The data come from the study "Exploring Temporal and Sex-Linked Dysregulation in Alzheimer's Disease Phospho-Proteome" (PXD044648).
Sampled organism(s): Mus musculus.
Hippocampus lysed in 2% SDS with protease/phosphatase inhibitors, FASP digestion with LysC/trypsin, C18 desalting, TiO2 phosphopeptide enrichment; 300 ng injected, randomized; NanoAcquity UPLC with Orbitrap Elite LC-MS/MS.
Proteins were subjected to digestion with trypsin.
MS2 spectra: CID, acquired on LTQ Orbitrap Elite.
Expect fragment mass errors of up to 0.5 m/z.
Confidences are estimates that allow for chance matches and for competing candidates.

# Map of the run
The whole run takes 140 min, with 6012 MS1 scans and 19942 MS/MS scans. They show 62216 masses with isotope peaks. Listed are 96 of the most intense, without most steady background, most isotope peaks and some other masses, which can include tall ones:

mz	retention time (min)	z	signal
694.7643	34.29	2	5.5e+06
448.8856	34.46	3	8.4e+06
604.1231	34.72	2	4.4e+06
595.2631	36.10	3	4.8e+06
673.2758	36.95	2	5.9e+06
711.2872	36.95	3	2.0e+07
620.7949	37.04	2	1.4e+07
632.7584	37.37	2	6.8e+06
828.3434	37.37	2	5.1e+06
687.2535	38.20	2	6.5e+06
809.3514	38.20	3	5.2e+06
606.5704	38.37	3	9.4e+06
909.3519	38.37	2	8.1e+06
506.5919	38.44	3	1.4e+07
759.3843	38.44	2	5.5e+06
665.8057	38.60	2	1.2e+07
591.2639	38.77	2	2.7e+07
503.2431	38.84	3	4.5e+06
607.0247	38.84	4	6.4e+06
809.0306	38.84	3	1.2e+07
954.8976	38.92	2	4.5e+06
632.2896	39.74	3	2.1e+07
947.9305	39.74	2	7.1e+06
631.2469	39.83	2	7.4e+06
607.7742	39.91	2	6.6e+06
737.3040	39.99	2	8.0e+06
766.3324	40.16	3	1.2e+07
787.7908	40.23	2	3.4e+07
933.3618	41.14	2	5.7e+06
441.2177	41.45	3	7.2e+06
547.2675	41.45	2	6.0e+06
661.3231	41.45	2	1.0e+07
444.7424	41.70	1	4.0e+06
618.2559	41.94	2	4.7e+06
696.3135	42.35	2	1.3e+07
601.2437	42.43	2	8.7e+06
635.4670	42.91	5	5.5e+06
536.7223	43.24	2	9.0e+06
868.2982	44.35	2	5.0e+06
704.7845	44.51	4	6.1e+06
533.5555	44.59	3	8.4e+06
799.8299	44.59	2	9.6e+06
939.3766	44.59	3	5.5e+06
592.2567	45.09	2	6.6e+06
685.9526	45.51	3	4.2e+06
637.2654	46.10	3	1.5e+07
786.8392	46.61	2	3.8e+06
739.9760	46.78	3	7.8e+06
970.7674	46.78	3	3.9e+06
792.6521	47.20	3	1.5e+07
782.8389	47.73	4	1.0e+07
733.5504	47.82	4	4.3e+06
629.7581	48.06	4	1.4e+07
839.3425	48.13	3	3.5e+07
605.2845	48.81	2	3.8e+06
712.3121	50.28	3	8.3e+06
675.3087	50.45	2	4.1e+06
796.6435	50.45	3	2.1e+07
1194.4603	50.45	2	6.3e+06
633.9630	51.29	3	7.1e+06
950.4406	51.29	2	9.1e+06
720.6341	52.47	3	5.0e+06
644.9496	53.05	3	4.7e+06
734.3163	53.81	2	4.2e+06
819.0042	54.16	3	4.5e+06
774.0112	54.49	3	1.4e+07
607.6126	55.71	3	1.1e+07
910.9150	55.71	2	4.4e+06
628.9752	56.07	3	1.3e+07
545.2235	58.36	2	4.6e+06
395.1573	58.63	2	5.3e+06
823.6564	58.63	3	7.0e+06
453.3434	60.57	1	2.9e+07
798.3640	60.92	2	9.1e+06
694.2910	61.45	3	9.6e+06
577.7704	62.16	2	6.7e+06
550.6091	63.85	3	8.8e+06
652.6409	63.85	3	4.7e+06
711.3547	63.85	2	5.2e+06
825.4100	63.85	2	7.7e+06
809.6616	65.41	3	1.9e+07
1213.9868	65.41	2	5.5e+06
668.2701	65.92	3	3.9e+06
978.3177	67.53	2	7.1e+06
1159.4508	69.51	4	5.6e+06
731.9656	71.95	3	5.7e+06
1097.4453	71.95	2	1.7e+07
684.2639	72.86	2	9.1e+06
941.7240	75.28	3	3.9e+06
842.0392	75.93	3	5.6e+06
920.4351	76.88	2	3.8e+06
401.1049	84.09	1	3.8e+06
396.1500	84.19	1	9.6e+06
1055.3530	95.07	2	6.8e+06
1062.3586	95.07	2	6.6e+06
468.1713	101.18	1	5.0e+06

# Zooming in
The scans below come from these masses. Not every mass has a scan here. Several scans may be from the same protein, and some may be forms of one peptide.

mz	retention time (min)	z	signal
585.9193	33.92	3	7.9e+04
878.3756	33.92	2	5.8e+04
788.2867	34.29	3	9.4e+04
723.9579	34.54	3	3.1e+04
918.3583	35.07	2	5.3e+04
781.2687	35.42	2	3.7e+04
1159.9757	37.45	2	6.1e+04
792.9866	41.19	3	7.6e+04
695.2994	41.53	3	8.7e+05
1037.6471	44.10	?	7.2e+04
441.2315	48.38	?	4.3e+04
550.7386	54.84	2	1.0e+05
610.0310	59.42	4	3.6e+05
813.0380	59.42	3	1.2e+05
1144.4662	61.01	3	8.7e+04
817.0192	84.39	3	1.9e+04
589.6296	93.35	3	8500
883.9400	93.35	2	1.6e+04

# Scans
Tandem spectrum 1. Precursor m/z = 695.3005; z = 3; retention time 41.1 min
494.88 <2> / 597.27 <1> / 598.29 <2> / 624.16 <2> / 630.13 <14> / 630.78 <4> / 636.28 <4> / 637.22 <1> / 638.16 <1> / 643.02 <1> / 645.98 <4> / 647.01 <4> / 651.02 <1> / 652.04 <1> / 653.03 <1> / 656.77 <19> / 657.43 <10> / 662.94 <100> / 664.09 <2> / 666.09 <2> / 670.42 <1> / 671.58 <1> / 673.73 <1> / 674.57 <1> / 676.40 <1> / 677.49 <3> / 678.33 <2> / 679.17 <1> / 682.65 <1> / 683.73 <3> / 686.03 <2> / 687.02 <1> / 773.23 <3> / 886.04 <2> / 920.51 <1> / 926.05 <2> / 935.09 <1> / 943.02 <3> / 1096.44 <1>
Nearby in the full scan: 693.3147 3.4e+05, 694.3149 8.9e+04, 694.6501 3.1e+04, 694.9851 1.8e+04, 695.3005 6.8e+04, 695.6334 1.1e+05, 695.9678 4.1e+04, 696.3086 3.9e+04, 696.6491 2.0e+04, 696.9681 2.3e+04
Fragment assignments:
| m/z | ion |
|---|---|
| 677.49 | y10(2+) |
| 662.94 | p-H3PO4(3+) |
Proposed peptides:
1. SKEEQELHDIHS(ph)T(ph)RSK [0.35]
2. SKEEQELHDIHS(ph)TRS(ph)K [0.15]
3. SKEEQELHDIHST(ph)RS(ph)K [0.10]
4. S(ph)KEEQELHDIHSTRS(ph)K [0.10]
These differ only in where the modification sits.
Source protein: Neuronal membrane glycoprotein M6-a (Gpm6a, P35802), if the peptide is right

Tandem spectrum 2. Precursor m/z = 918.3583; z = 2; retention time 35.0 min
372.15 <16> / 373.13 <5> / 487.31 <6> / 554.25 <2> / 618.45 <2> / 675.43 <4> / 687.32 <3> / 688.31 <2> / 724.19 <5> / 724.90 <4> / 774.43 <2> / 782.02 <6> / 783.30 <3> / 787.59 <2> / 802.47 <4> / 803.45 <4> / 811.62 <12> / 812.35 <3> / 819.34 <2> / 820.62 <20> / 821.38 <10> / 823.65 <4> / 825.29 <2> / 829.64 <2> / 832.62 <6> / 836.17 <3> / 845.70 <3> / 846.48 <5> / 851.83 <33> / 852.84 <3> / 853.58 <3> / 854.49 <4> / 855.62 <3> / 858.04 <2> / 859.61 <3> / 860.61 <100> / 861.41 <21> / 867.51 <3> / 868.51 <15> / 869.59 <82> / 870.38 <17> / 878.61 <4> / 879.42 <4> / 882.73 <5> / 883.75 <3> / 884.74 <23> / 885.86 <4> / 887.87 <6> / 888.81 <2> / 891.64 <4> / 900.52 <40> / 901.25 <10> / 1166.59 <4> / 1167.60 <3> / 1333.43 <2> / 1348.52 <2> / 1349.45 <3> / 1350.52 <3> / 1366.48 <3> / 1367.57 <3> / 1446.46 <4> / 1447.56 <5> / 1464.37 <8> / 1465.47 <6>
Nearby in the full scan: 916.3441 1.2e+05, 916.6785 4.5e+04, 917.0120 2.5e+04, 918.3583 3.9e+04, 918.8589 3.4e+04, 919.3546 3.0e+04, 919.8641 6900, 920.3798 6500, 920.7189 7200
Fragment assignments:
| m/z | ion |
|---|---|
| 372.15 | y4 |
| 487.31 | y5 |
| 687.32 | y7 |
| 1166.59 | y11 |
| 1333.43 | y12 |
| 782.02 | y14(2+) |
| 854.49 | b8 |
| 1464.37 | b13 |
| 618.45 | y12-H3PO4(2+) |
| 1366.48 | b13-H3PO4 |
| 1446.46 | b13-H2O |
| 869.59 | p-H3PO4(2+) |
| 373.13 | y4 isotope |
| 1167.60 | y11 isotope |
| 1367.57 | b13-H3PO4 isotope |
| 1465.47 | b13 isotope |
Proposed peptides:
1. ATTDNS(ph)PSS(ph)KAEDGPAK [0.55]
2. ATTDNS(ph)PS(ph)SKAEDGPAK [0.40]
These differ only in where the modification sits.
Source protein: Neuromodulin (Gap43, P06837)

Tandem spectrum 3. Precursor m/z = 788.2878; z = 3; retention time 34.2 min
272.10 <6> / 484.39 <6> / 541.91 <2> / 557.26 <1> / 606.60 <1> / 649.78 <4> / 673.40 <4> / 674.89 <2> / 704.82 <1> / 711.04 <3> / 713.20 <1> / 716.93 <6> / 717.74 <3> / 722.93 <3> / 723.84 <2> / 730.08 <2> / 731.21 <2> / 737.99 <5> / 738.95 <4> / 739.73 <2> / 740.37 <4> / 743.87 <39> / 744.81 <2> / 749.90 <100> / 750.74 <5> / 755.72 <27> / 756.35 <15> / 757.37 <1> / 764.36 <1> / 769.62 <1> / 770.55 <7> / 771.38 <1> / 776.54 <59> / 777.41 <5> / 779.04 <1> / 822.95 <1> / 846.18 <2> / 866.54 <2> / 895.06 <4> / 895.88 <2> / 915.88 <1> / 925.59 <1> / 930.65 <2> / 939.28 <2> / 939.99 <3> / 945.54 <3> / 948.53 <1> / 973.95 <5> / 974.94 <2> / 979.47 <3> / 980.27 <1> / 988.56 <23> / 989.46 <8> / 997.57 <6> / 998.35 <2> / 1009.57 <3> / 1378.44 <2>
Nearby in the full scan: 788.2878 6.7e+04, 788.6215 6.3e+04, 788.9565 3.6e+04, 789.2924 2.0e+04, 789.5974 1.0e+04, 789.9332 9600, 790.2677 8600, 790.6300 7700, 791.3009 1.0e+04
Fragment assignments:
| m/z | ion |
|---|---|
| 272.10 | y2 |
| 484.39 | y8(2+) |
| 674.89 | y11(2+) |
| 895.06 | y15(2+) |
| 945.54 | y16(2+) |
| 973.95 | y17(2+) |
| 1009.57 | y18(2+) |
| 673.40 | y18(3+) |
| 997.57 | b19-H3PO4(2+) |
| 755.72 | p-H3PO4(3+) |
Proposed peptides:
1. ESEAGTGSS(ph)EHEDGEREGS(ph)PR [0.70]
2. ESEAGTGS(ph)SEHEDGEREGS(ph)PR [0.25]
These differ only in where the modification sits.
Source protein: DmX-like protein 2 (Dmxl2, Q8BPN8)

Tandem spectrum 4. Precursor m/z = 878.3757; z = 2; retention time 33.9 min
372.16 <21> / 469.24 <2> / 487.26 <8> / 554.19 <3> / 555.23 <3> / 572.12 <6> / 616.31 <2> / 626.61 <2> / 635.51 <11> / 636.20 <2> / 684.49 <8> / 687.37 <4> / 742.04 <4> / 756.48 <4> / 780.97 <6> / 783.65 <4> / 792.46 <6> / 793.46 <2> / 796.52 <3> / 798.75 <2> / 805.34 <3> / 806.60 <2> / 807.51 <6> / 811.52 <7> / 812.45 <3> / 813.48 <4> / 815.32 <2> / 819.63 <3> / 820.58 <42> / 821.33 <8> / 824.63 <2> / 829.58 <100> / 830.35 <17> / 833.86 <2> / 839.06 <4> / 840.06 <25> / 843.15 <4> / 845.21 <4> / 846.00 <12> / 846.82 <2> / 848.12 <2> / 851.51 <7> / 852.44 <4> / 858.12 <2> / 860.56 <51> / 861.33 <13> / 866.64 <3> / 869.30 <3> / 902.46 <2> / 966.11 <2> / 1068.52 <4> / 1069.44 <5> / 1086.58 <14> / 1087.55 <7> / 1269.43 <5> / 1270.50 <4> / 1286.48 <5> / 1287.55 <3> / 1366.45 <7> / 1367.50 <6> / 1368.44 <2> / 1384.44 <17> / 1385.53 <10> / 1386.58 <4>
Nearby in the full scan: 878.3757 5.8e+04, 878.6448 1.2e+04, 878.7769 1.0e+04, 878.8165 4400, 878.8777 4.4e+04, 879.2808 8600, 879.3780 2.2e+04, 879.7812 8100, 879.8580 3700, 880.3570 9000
Fragment assignments:
| m/z | ion |
|---|---|
| 372.16 | y4 |
| 487.26 | y5 |
| 616.31 | y6 |
| 687.37 | y7 |
| 902.46 | y9 |
| 1086.58 | y11 |
| 792.46 | y15(2+) |
| 1269.43 | b12 |
| 1384.44 | b13 |
| 469.24 | y5-H2O |
| 1068.52 | y11-H2O |
| 572.12 | b6-H3PO4 |
| 1286.48 | b13-H3PO4 |
| 1366.45 | b13-H2O |
| 635.51 | y13-H3PO4(2+) or b12(2+) |
| 829.58 | p-H3PO4(2+) |
| 869.30 | p-H2O(2+) |
| 1087.55 | y11 isotope |
| 1270.50 | b12 isotope |
| 1287.55 | b13-H3PO4 isotope |
| 1385.53 | b13 isotope |
Proposed peptides:
1. ATTDNS(ph)PSSKAEDGPAK [0.95]
Source protein: Neuromodulin (Gap43, P06837)

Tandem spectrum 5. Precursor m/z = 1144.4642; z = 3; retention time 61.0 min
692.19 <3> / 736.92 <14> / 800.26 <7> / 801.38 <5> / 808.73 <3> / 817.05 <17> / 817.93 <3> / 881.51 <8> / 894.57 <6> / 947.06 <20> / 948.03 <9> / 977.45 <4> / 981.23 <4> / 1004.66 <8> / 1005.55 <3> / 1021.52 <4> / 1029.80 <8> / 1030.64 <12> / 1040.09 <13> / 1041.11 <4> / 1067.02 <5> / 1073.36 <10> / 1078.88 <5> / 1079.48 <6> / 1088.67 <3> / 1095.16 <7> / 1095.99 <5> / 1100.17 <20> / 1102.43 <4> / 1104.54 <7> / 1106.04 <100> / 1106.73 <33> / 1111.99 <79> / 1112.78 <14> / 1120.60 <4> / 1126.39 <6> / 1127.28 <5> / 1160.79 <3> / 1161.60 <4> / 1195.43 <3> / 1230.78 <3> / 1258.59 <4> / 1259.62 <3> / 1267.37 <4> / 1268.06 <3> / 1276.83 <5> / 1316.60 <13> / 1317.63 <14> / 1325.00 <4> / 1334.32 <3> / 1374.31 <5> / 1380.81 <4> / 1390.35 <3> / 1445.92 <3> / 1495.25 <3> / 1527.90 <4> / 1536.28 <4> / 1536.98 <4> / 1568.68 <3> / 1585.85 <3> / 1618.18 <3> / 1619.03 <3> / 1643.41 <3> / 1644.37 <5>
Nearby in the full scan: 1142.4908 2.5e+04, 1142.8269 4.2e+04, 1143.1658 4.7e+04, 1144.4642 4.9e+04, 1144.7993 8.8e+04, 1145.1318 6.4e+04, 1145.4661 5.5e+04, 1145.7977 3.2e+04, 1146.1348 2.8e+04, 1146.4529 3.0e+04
Fragment assignments:
| m/z | ion |
|---|---|
| 977.45 | y9 |
| 817.05 | y14(2+) |
| 881.51 | y15(2+) |
| 947.06 | y16(2+) |
| 1004.66 | y17(2+) |
| 1040.09 | y18(2+) |
| 1104.54 | y19(2+) |
| 1316.60 | y23(2+) |
| 800.26 | b7 |
| 1536.28 | b27(2+) |
| 1585.85 | b28(2+) |
| 1073.36 | y28-H2O(3+) |
| 1126.39 | b11-H3PO4 |
| 1536.98 | b28-H3PO4(2+) |
| 736.92 | y19(3+) or y13(2+) |
| 1111.99 | p-H3PO4(3+) |
| 1127.28 | b11-H3PO4 isotope |
Proposed peptides:
1. VPTEEEDGSS(ph)LEADMEC(cam)PNQRPTESSDVDK [0.65]
2. VPTEEEDGS(ph)SLEADMEC(cam)PNQRPTESSDVDK [0.30]
These differ only in where the modification sits.
Source protein: Heat shock protein 105 kDa (Hsph1, Q61699)

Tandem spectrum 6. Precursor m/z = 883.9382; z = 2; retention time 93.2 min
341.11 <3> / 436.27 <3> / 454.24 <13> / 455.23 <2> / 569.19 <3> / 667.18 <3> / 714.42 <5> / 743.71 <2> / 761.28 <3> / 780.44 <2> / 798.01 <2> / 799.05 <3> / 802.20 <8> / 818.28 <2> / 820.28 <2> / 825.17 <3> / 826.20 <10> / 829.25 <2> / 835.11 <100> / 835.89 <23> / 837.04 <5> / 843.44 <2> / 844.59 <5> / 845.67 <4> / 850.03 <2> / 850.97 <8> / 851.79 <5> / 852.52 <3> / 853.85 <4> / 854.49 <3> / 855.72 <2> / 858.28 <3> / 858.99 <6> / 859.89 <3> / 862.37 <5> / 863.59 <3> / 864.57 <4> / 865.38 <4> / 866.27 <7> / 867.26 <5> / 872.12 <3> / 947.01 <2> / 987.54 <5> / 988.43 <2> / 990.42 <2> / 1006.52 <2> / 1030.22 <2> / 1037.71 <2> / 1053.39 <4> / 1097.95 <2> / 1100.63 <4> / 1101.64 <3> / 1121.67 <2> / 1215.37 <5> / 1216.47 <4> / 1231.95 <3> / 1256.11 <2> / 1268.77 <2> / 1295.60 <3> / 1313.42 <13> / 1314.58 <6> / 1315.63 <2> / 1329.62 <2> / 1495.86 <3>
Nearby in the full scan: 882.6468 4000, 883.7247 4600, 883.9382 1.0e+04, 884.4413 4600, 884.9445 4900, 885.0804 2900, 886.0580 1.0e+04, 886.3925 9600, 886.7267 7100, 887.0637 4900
Fragment assignments:
| m/z | ion |
|---|---|
| 714.42 | y6 |
| 987.54 | y9 |
| 1100.63 | y10 |
| 667.18 | b5 |
| 1053.39 | b9 |
| 1313.42 | b11 |
| 436.27 | y4-H2O |
| 341.11 | b3-H3PO4 |
| 569.19 | b5-H3PO4 |
| 1295.60 | b11-H2O |
| 454.24 | y4 or b4-H3PO4 |
| 835.11 | p-H3PO4(2+) |
| 988.43 | y9 isotope |
| 1101.64 | y10 isotope |
| 1314.58 | b11 isotope |
Proposed peptides:
1. RDS(ph)LDLASDFLPPIK [0.99]
Source protein: Aquaporin-4 (Aqp4, A0A5F8MQ17)

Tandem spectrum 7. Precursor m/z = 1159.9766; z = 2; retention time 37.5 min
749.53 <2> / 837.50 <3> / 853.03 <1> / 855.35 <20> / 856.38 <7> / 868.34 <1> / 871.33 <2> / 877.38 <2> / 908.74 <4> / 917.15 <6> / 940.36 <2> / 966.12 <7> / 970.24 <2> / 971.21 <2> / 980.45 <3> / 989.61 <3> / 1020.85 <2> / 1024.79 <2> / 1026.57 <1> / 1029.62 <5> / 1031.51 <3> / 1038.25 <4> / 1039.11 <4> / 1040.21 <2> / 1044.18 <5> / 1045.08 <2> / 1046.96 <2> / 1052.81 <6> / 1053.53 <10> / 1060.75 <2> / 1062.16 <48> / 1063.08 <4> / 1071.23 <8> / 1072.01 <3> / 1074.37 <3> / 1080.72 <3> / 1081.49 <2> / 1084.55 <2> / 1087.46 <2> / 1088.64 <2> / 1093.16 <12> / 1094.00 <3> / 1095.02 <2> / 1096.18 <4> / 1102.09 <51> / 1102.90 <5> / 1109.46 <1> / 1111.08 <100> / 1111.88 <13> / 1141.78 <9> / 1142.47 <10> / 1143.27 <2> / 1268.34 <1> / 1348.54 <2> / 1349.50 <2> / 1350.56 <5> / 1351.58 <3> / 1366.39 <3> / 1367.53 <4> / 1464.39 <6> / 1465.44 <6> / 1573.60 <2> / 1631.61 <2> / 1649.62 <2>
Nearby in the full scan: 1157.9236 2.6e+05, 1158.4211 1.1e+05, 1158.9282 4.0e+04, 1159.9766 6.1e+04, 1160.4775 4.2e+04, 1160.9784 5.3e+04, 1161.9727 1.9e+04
Fragment assignments:
| m/z | ion |
|---|---|
| 855.35 | y8 |
| 1465.44 | y13 |
| 1349.50 | b12 |
| 1464.39 | b13 |
| 1367.53 | y13-H3PO4 |
| 1366.39 | b13-H3PO4 |
| 1111.08 | p-H3PO4(2+) |
| 856.38 | y8 isotope |
Proposed peptides:
1. ATTDNS(ph)PSS(ph)KAEDGPAKEEPK [0.60]
2. ATTDNS(ph)PS(ph)SKAEDGPAKEEPK [0.25]
These differ only in where the modification sits.
Source protein: Neuromodulin (Gap43, P06837)

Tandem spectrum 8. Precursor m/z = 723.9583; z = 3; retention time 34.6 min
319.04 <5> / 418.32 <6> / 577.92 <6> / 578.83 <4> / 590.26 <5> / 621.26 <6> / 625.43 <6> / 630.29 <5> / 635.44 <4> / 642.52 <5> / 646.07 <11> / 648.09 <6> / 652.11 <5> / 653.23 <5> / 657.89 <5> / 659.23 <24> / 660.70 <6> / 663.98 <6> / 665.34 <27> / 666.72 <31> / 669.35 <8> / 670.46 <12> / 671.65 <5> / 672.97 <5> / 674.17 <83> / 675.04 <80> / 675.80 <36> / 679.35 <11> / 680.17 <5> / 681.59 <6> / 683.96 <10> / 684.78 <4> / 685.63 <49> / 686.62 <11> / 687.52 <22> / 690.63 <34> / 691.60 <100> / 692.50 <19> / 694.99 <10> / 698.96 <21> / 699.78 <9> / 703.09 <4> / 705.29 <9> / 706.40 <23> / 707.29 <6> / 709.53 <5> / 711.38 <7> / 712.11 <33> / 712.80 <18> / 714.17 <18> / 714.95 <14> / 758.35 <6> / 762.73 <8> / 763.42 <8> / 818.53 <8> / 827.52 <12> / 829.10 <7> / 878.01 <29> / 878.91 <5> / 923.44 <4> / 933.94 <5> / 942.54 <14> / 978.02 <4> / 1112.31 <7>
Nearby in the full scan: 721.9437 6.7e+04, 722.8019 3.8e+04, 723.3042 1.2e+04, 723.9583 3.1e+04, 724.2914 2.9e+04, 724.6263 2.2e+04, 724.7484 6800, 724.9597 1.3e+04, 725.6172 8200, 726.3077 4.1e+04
Fragment assignments:
| m/z | ion |
|---|---|
| 418.32 | y4 |
| 762.73 | y14(2+) |
| 827.52 | y15(2+) |
| 878.01 | y16(2+) |
| 942.54 | y17(2+) |
| 978.02 | y18(2+) |
| 577.92 | b12(2+) |
| 829.10 | y16-H3PO4(2+) |
| 687.52 | b15-H3PO4(2+) |
| 691.60 | p-H3PO4(3+) |
Proposed peptides:
1. AGSAETES(ph)AAKATTDNS(ph)PSSK [0.35]
2. AGSAETESAAKAT(ph)TDNS(ph)PSSK [0.25]
3. AGSAETESAAKATT(ph)DNS(ph)PSSK [0.15]
These differ only in where the modification sits.
Source protein: Neuromodulin (Gap43, P06837), if the peptide is right

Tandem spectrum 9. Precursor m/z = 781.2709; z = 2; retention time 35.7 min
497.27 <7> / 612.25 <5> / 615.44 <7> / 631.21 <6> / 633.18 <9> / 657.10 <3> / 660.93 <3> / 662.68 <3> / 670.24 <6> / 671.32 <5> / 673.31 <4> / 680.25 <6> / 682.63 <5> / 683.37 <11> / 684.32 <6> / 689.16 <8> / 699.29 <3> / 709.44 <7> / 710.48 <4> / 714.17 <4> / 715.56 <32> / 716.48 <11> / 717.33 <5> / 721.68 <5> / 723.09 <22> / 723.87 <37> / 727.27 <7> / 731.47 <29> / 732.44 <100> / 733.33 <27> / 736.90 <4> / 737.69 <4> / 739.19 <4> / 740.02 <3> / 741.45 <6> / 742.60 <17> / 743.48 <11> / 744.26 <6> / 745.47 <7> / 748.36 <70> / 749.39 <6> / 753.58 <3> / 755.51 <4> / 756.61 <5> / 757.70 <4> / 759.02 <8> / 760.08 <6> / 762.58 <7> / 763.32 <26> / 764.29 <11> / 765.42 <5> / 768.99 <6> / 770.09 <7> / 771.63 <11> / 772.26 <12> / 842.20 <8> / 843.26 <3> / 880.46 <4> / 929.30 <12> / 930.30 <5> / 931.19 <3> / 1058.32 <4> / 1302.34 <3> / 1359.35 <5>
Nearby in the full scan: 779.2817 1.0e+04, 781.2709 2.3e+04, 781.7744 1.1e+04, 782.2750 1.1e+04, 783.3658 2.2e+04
Fragment assignments:
| m/z | ion |
|---|---|
| 670.24 | y6 |
| 842.20 | y8 |
| 929.30 | y9 |
| 1058.32 | y10 |
| 1302.34 | y12 |
| 1359.35 | y13 |
| 633.18 | b6 |
| 732.44 | p-H3PO4(2+) |
| 772.26 | p-H2O(2+) |
| 843.26 | y8 isotope |
| 930.30 | y9 isotope |
Proposed peptides:
1. AMGDEESGDSDGS(ph)PK [0.75]
2. AMGDEESGDS(ph)DGSPK [0.25]
These differ only in where the modification sits.
Source protein: Disks large-associated protein 3 (Dlgap3, Q6PFD5)

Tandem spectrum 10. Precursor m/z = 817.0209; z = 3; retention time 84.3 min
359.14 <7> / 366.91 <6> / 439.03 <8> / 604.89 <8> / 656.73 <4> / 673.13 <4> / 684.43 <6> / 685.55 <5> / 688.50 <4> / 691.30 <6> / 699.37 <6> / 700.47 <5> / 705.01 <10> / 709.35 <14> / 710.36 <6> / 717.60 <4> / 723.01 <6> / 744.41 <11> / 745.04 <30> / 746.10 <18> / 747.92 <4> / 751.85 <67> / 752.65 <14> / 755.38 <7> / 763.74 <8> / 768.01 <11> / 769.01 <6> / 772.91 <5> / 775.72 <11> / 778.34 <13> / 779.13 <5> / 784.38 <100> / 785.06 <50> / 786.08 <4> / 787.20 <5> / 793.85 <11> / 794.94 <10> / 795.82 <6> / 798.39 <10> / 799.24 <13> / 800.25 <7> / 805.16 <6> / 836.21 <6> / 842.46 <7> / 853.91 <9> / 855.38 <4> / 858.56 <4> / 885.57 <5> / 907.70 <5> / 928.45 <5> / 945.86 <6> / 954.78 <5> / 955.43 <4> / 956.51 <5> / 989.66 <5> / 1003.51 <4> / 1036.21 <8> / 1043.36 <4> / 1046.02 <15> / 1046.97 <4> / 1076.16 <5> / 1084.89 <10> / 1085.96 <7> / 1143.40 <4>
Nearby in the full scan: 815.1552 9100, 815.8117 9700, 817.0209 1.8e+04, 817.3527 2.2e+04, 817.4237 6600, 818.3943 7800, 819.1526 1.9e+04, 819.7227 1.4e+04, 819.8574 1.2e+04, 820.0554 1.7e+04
Fragment assignments:
| m/z | ion |
|---|---|
| 359.14 | y3 |
| 842.46 | y8 |
| 955.43 | y9 |
| 604.89 | y12(2+) |
| 798.39 | y15(2+) |
| 1046.02 | b19(2+) |
| 836.21 | b7-H2O |
| 799.24 | b15-H3PO4(2+) |
| 784.38 | p-H3PO4(3+) |
Proposed peptides:
1. (pyro)-QS(ph)PS(ph)PTLEEEPGVLSDPALPDK [0.80]
2. (pyro)-QS(ph)PSPT(ph)LEEEPGVLSDPALPDK [0.05]
These differ only in where the modification sits.
Source protein: 3',5'-cyclic-AMP phosphodiesterase 4A (Pde4a, O89084)

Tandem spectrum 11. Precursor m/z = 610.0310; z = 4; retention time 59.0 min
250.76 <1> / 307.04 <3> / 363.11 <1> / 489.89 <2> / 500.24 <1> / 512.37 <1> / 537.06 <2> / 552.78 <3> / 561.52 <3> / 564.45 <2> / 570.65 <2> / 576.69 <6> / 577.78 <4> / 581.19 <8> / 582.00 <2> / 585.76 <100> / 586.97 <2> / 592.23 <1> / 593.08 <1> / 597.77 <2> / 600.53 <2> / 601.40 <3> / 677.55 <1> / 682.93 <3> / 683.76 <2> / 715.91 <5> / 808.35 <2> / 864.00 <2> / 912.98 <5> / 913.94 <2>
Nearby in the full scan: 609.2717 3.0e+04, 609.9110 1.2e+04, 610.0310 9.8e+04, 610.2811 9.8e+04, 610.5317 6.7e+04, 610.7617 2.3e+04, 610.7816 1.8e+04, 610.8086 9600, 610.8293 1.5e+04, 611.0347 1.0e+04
Fragment assignments:
| m/z | ion |
|---|---|
| 307.04 | y5(2+) |
| 682.93 | y11(2+) |
| 912.98 | b14(2+) |
| 552.78 | b9-H3PO4(2+) |
| 864.00 | b14-H3PO4(2+) |
| 585.76 | p-H3PO4(4+) |
Proposed peptides:
1. YEDIKS(ph)KEEQELHDIHSTR [0.85]
2. Y(ph)EDIKSKEEQELHDIHSTR [0.10]
These differ only in where the modification sits.
Source protein: Neuronal membrane glycoprotein M6-a (Gpm6a, P35802)

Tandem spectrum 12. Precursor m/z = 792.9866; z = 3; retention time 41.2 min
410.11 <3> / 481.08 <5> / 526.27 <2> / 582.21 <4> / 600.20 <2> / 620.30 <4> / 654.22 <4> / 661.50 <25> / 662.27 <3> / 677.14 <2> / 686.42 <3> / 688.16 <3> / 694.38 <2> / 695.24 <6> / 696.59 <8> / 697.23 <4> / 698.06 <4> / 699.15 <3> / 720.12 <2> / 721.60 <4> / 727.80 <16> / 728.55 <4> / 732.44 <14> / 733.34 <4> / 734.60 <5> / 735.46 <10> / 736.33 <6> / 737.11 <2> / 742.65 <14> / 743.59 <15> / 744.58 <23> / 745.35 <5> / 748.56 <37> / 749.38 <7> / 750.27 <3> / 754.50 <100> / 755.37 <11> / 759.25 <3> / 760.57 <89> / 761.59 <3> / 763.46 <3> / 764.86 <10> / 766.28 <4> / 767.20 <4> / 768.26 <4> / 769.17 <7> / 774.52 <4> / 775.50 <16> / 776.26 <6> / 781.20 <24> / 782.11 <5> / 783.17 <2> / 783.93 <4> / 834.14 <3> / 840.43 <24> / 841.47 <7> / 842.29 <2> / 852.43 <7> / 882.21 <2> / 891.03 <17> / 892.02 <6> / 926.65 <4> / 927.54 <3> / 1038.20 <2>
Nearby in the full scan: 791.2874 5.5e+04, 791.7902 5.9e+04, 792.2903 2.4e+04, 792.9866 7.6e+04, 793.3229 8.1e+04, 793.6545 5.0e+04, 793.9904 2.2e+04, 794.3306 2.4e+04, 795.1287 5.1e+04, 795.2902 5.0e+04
Fragment assignments:
| m/z | ion |
|---|---|
| 661.50 | y12(2+) |
| 732.44 | y14(2+) |
| 840.43 | y16(2+) |
| 891.03 | y17(2+) |
| 600.20 | b7-H3PO4 |
| 781.20 | b8-H2O or y15-H2O(2+) |
| 760.57 | p-H3PO4(3+) |
Proposed peptides:
1. EGDGS(ph)ATTDAAPATSPKAEEPS(ph)K [0.45]
2. EGDGS(ph)ATTDAAPATS(ph)PKAEEPSK [0.35]
3. EGDGS(ph)ATTDAAPAT(ph)SPKAEEPSK [0.05]
These differ only in where the modification sits.
Source protein: Neuromodulin (Gap43, P06837)

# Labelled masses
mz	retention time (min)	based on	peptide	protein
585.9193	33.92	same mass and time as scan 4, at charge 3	ATTDNS(ph)PSSKAEDGPAK	Gap43
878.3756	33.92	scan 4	ATTDNS(ph)PSSKAEDGPAK	Gap43
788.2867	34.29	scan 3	ESEAGTGSS(ph)EHEDGEREGS(ph)PR (site uncertain)	Dmxl2
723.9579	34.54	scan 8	AGSAETES(ph)AAKATTDNS(ph)PSSK (only a guess)	Gap43, if the peptide is right
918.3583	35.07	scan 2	ATTDNS(ph)PSS(ph)KAEDGPAK (site uncertain)	Gap43
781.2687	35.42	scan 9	AMGDEESGDSDGS(ph)PK (site uncertain)	Dlgap3
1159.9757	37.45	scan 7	ATTDNS(ph)PSS(ph)KAEDGPAKEEPK (site uncertain)	Gap43
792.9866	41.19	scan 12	EGDGS(ph)ATTDAAPATSPKAEEPS(ph)K (site uncertain)	Gap43
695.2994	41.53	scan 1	SKEEQELHDIHS(ph)T(ph)RSK (only a guess)	Gpm6a, if the peptide is right
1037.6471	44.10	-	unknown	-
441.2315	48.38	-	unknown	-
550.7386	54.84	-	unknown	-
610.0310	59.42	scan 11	YEDIKS(ph)KEEQELHDIHSTR (site uncertain)	Gpm6a
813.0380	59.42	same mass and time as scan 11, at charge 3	YEDIKS(ph)KEEQELHDIHSTR (site uncertain)	Gpm6a
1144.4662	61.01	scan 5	VPTEEEDGSS(ph)LEADMEC(cam)PNQRPTESSDVDK (site uncertain)	Hsph1
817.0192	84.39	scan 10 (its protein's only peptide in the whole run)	(pyro)-QS(ph)PS(ph)PTLEEEPGVLSDPALPDK (site uncertain)	Pde4a (rests on one peptide)
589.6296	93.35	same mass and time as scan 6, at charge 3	RDS(ph)LDLASDFLPPIK	Aqp4
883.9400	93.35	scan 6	RDS(ph)LDLASDFLPPIK	Aqp4

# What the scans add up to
- Scans 2, 4, 7 and 12: 3 peptides of Neuromodulin (Gap43, P06837). These scans cover residues 82-104 and 137-157 of its 227 residues. Scan 8 may belong here too.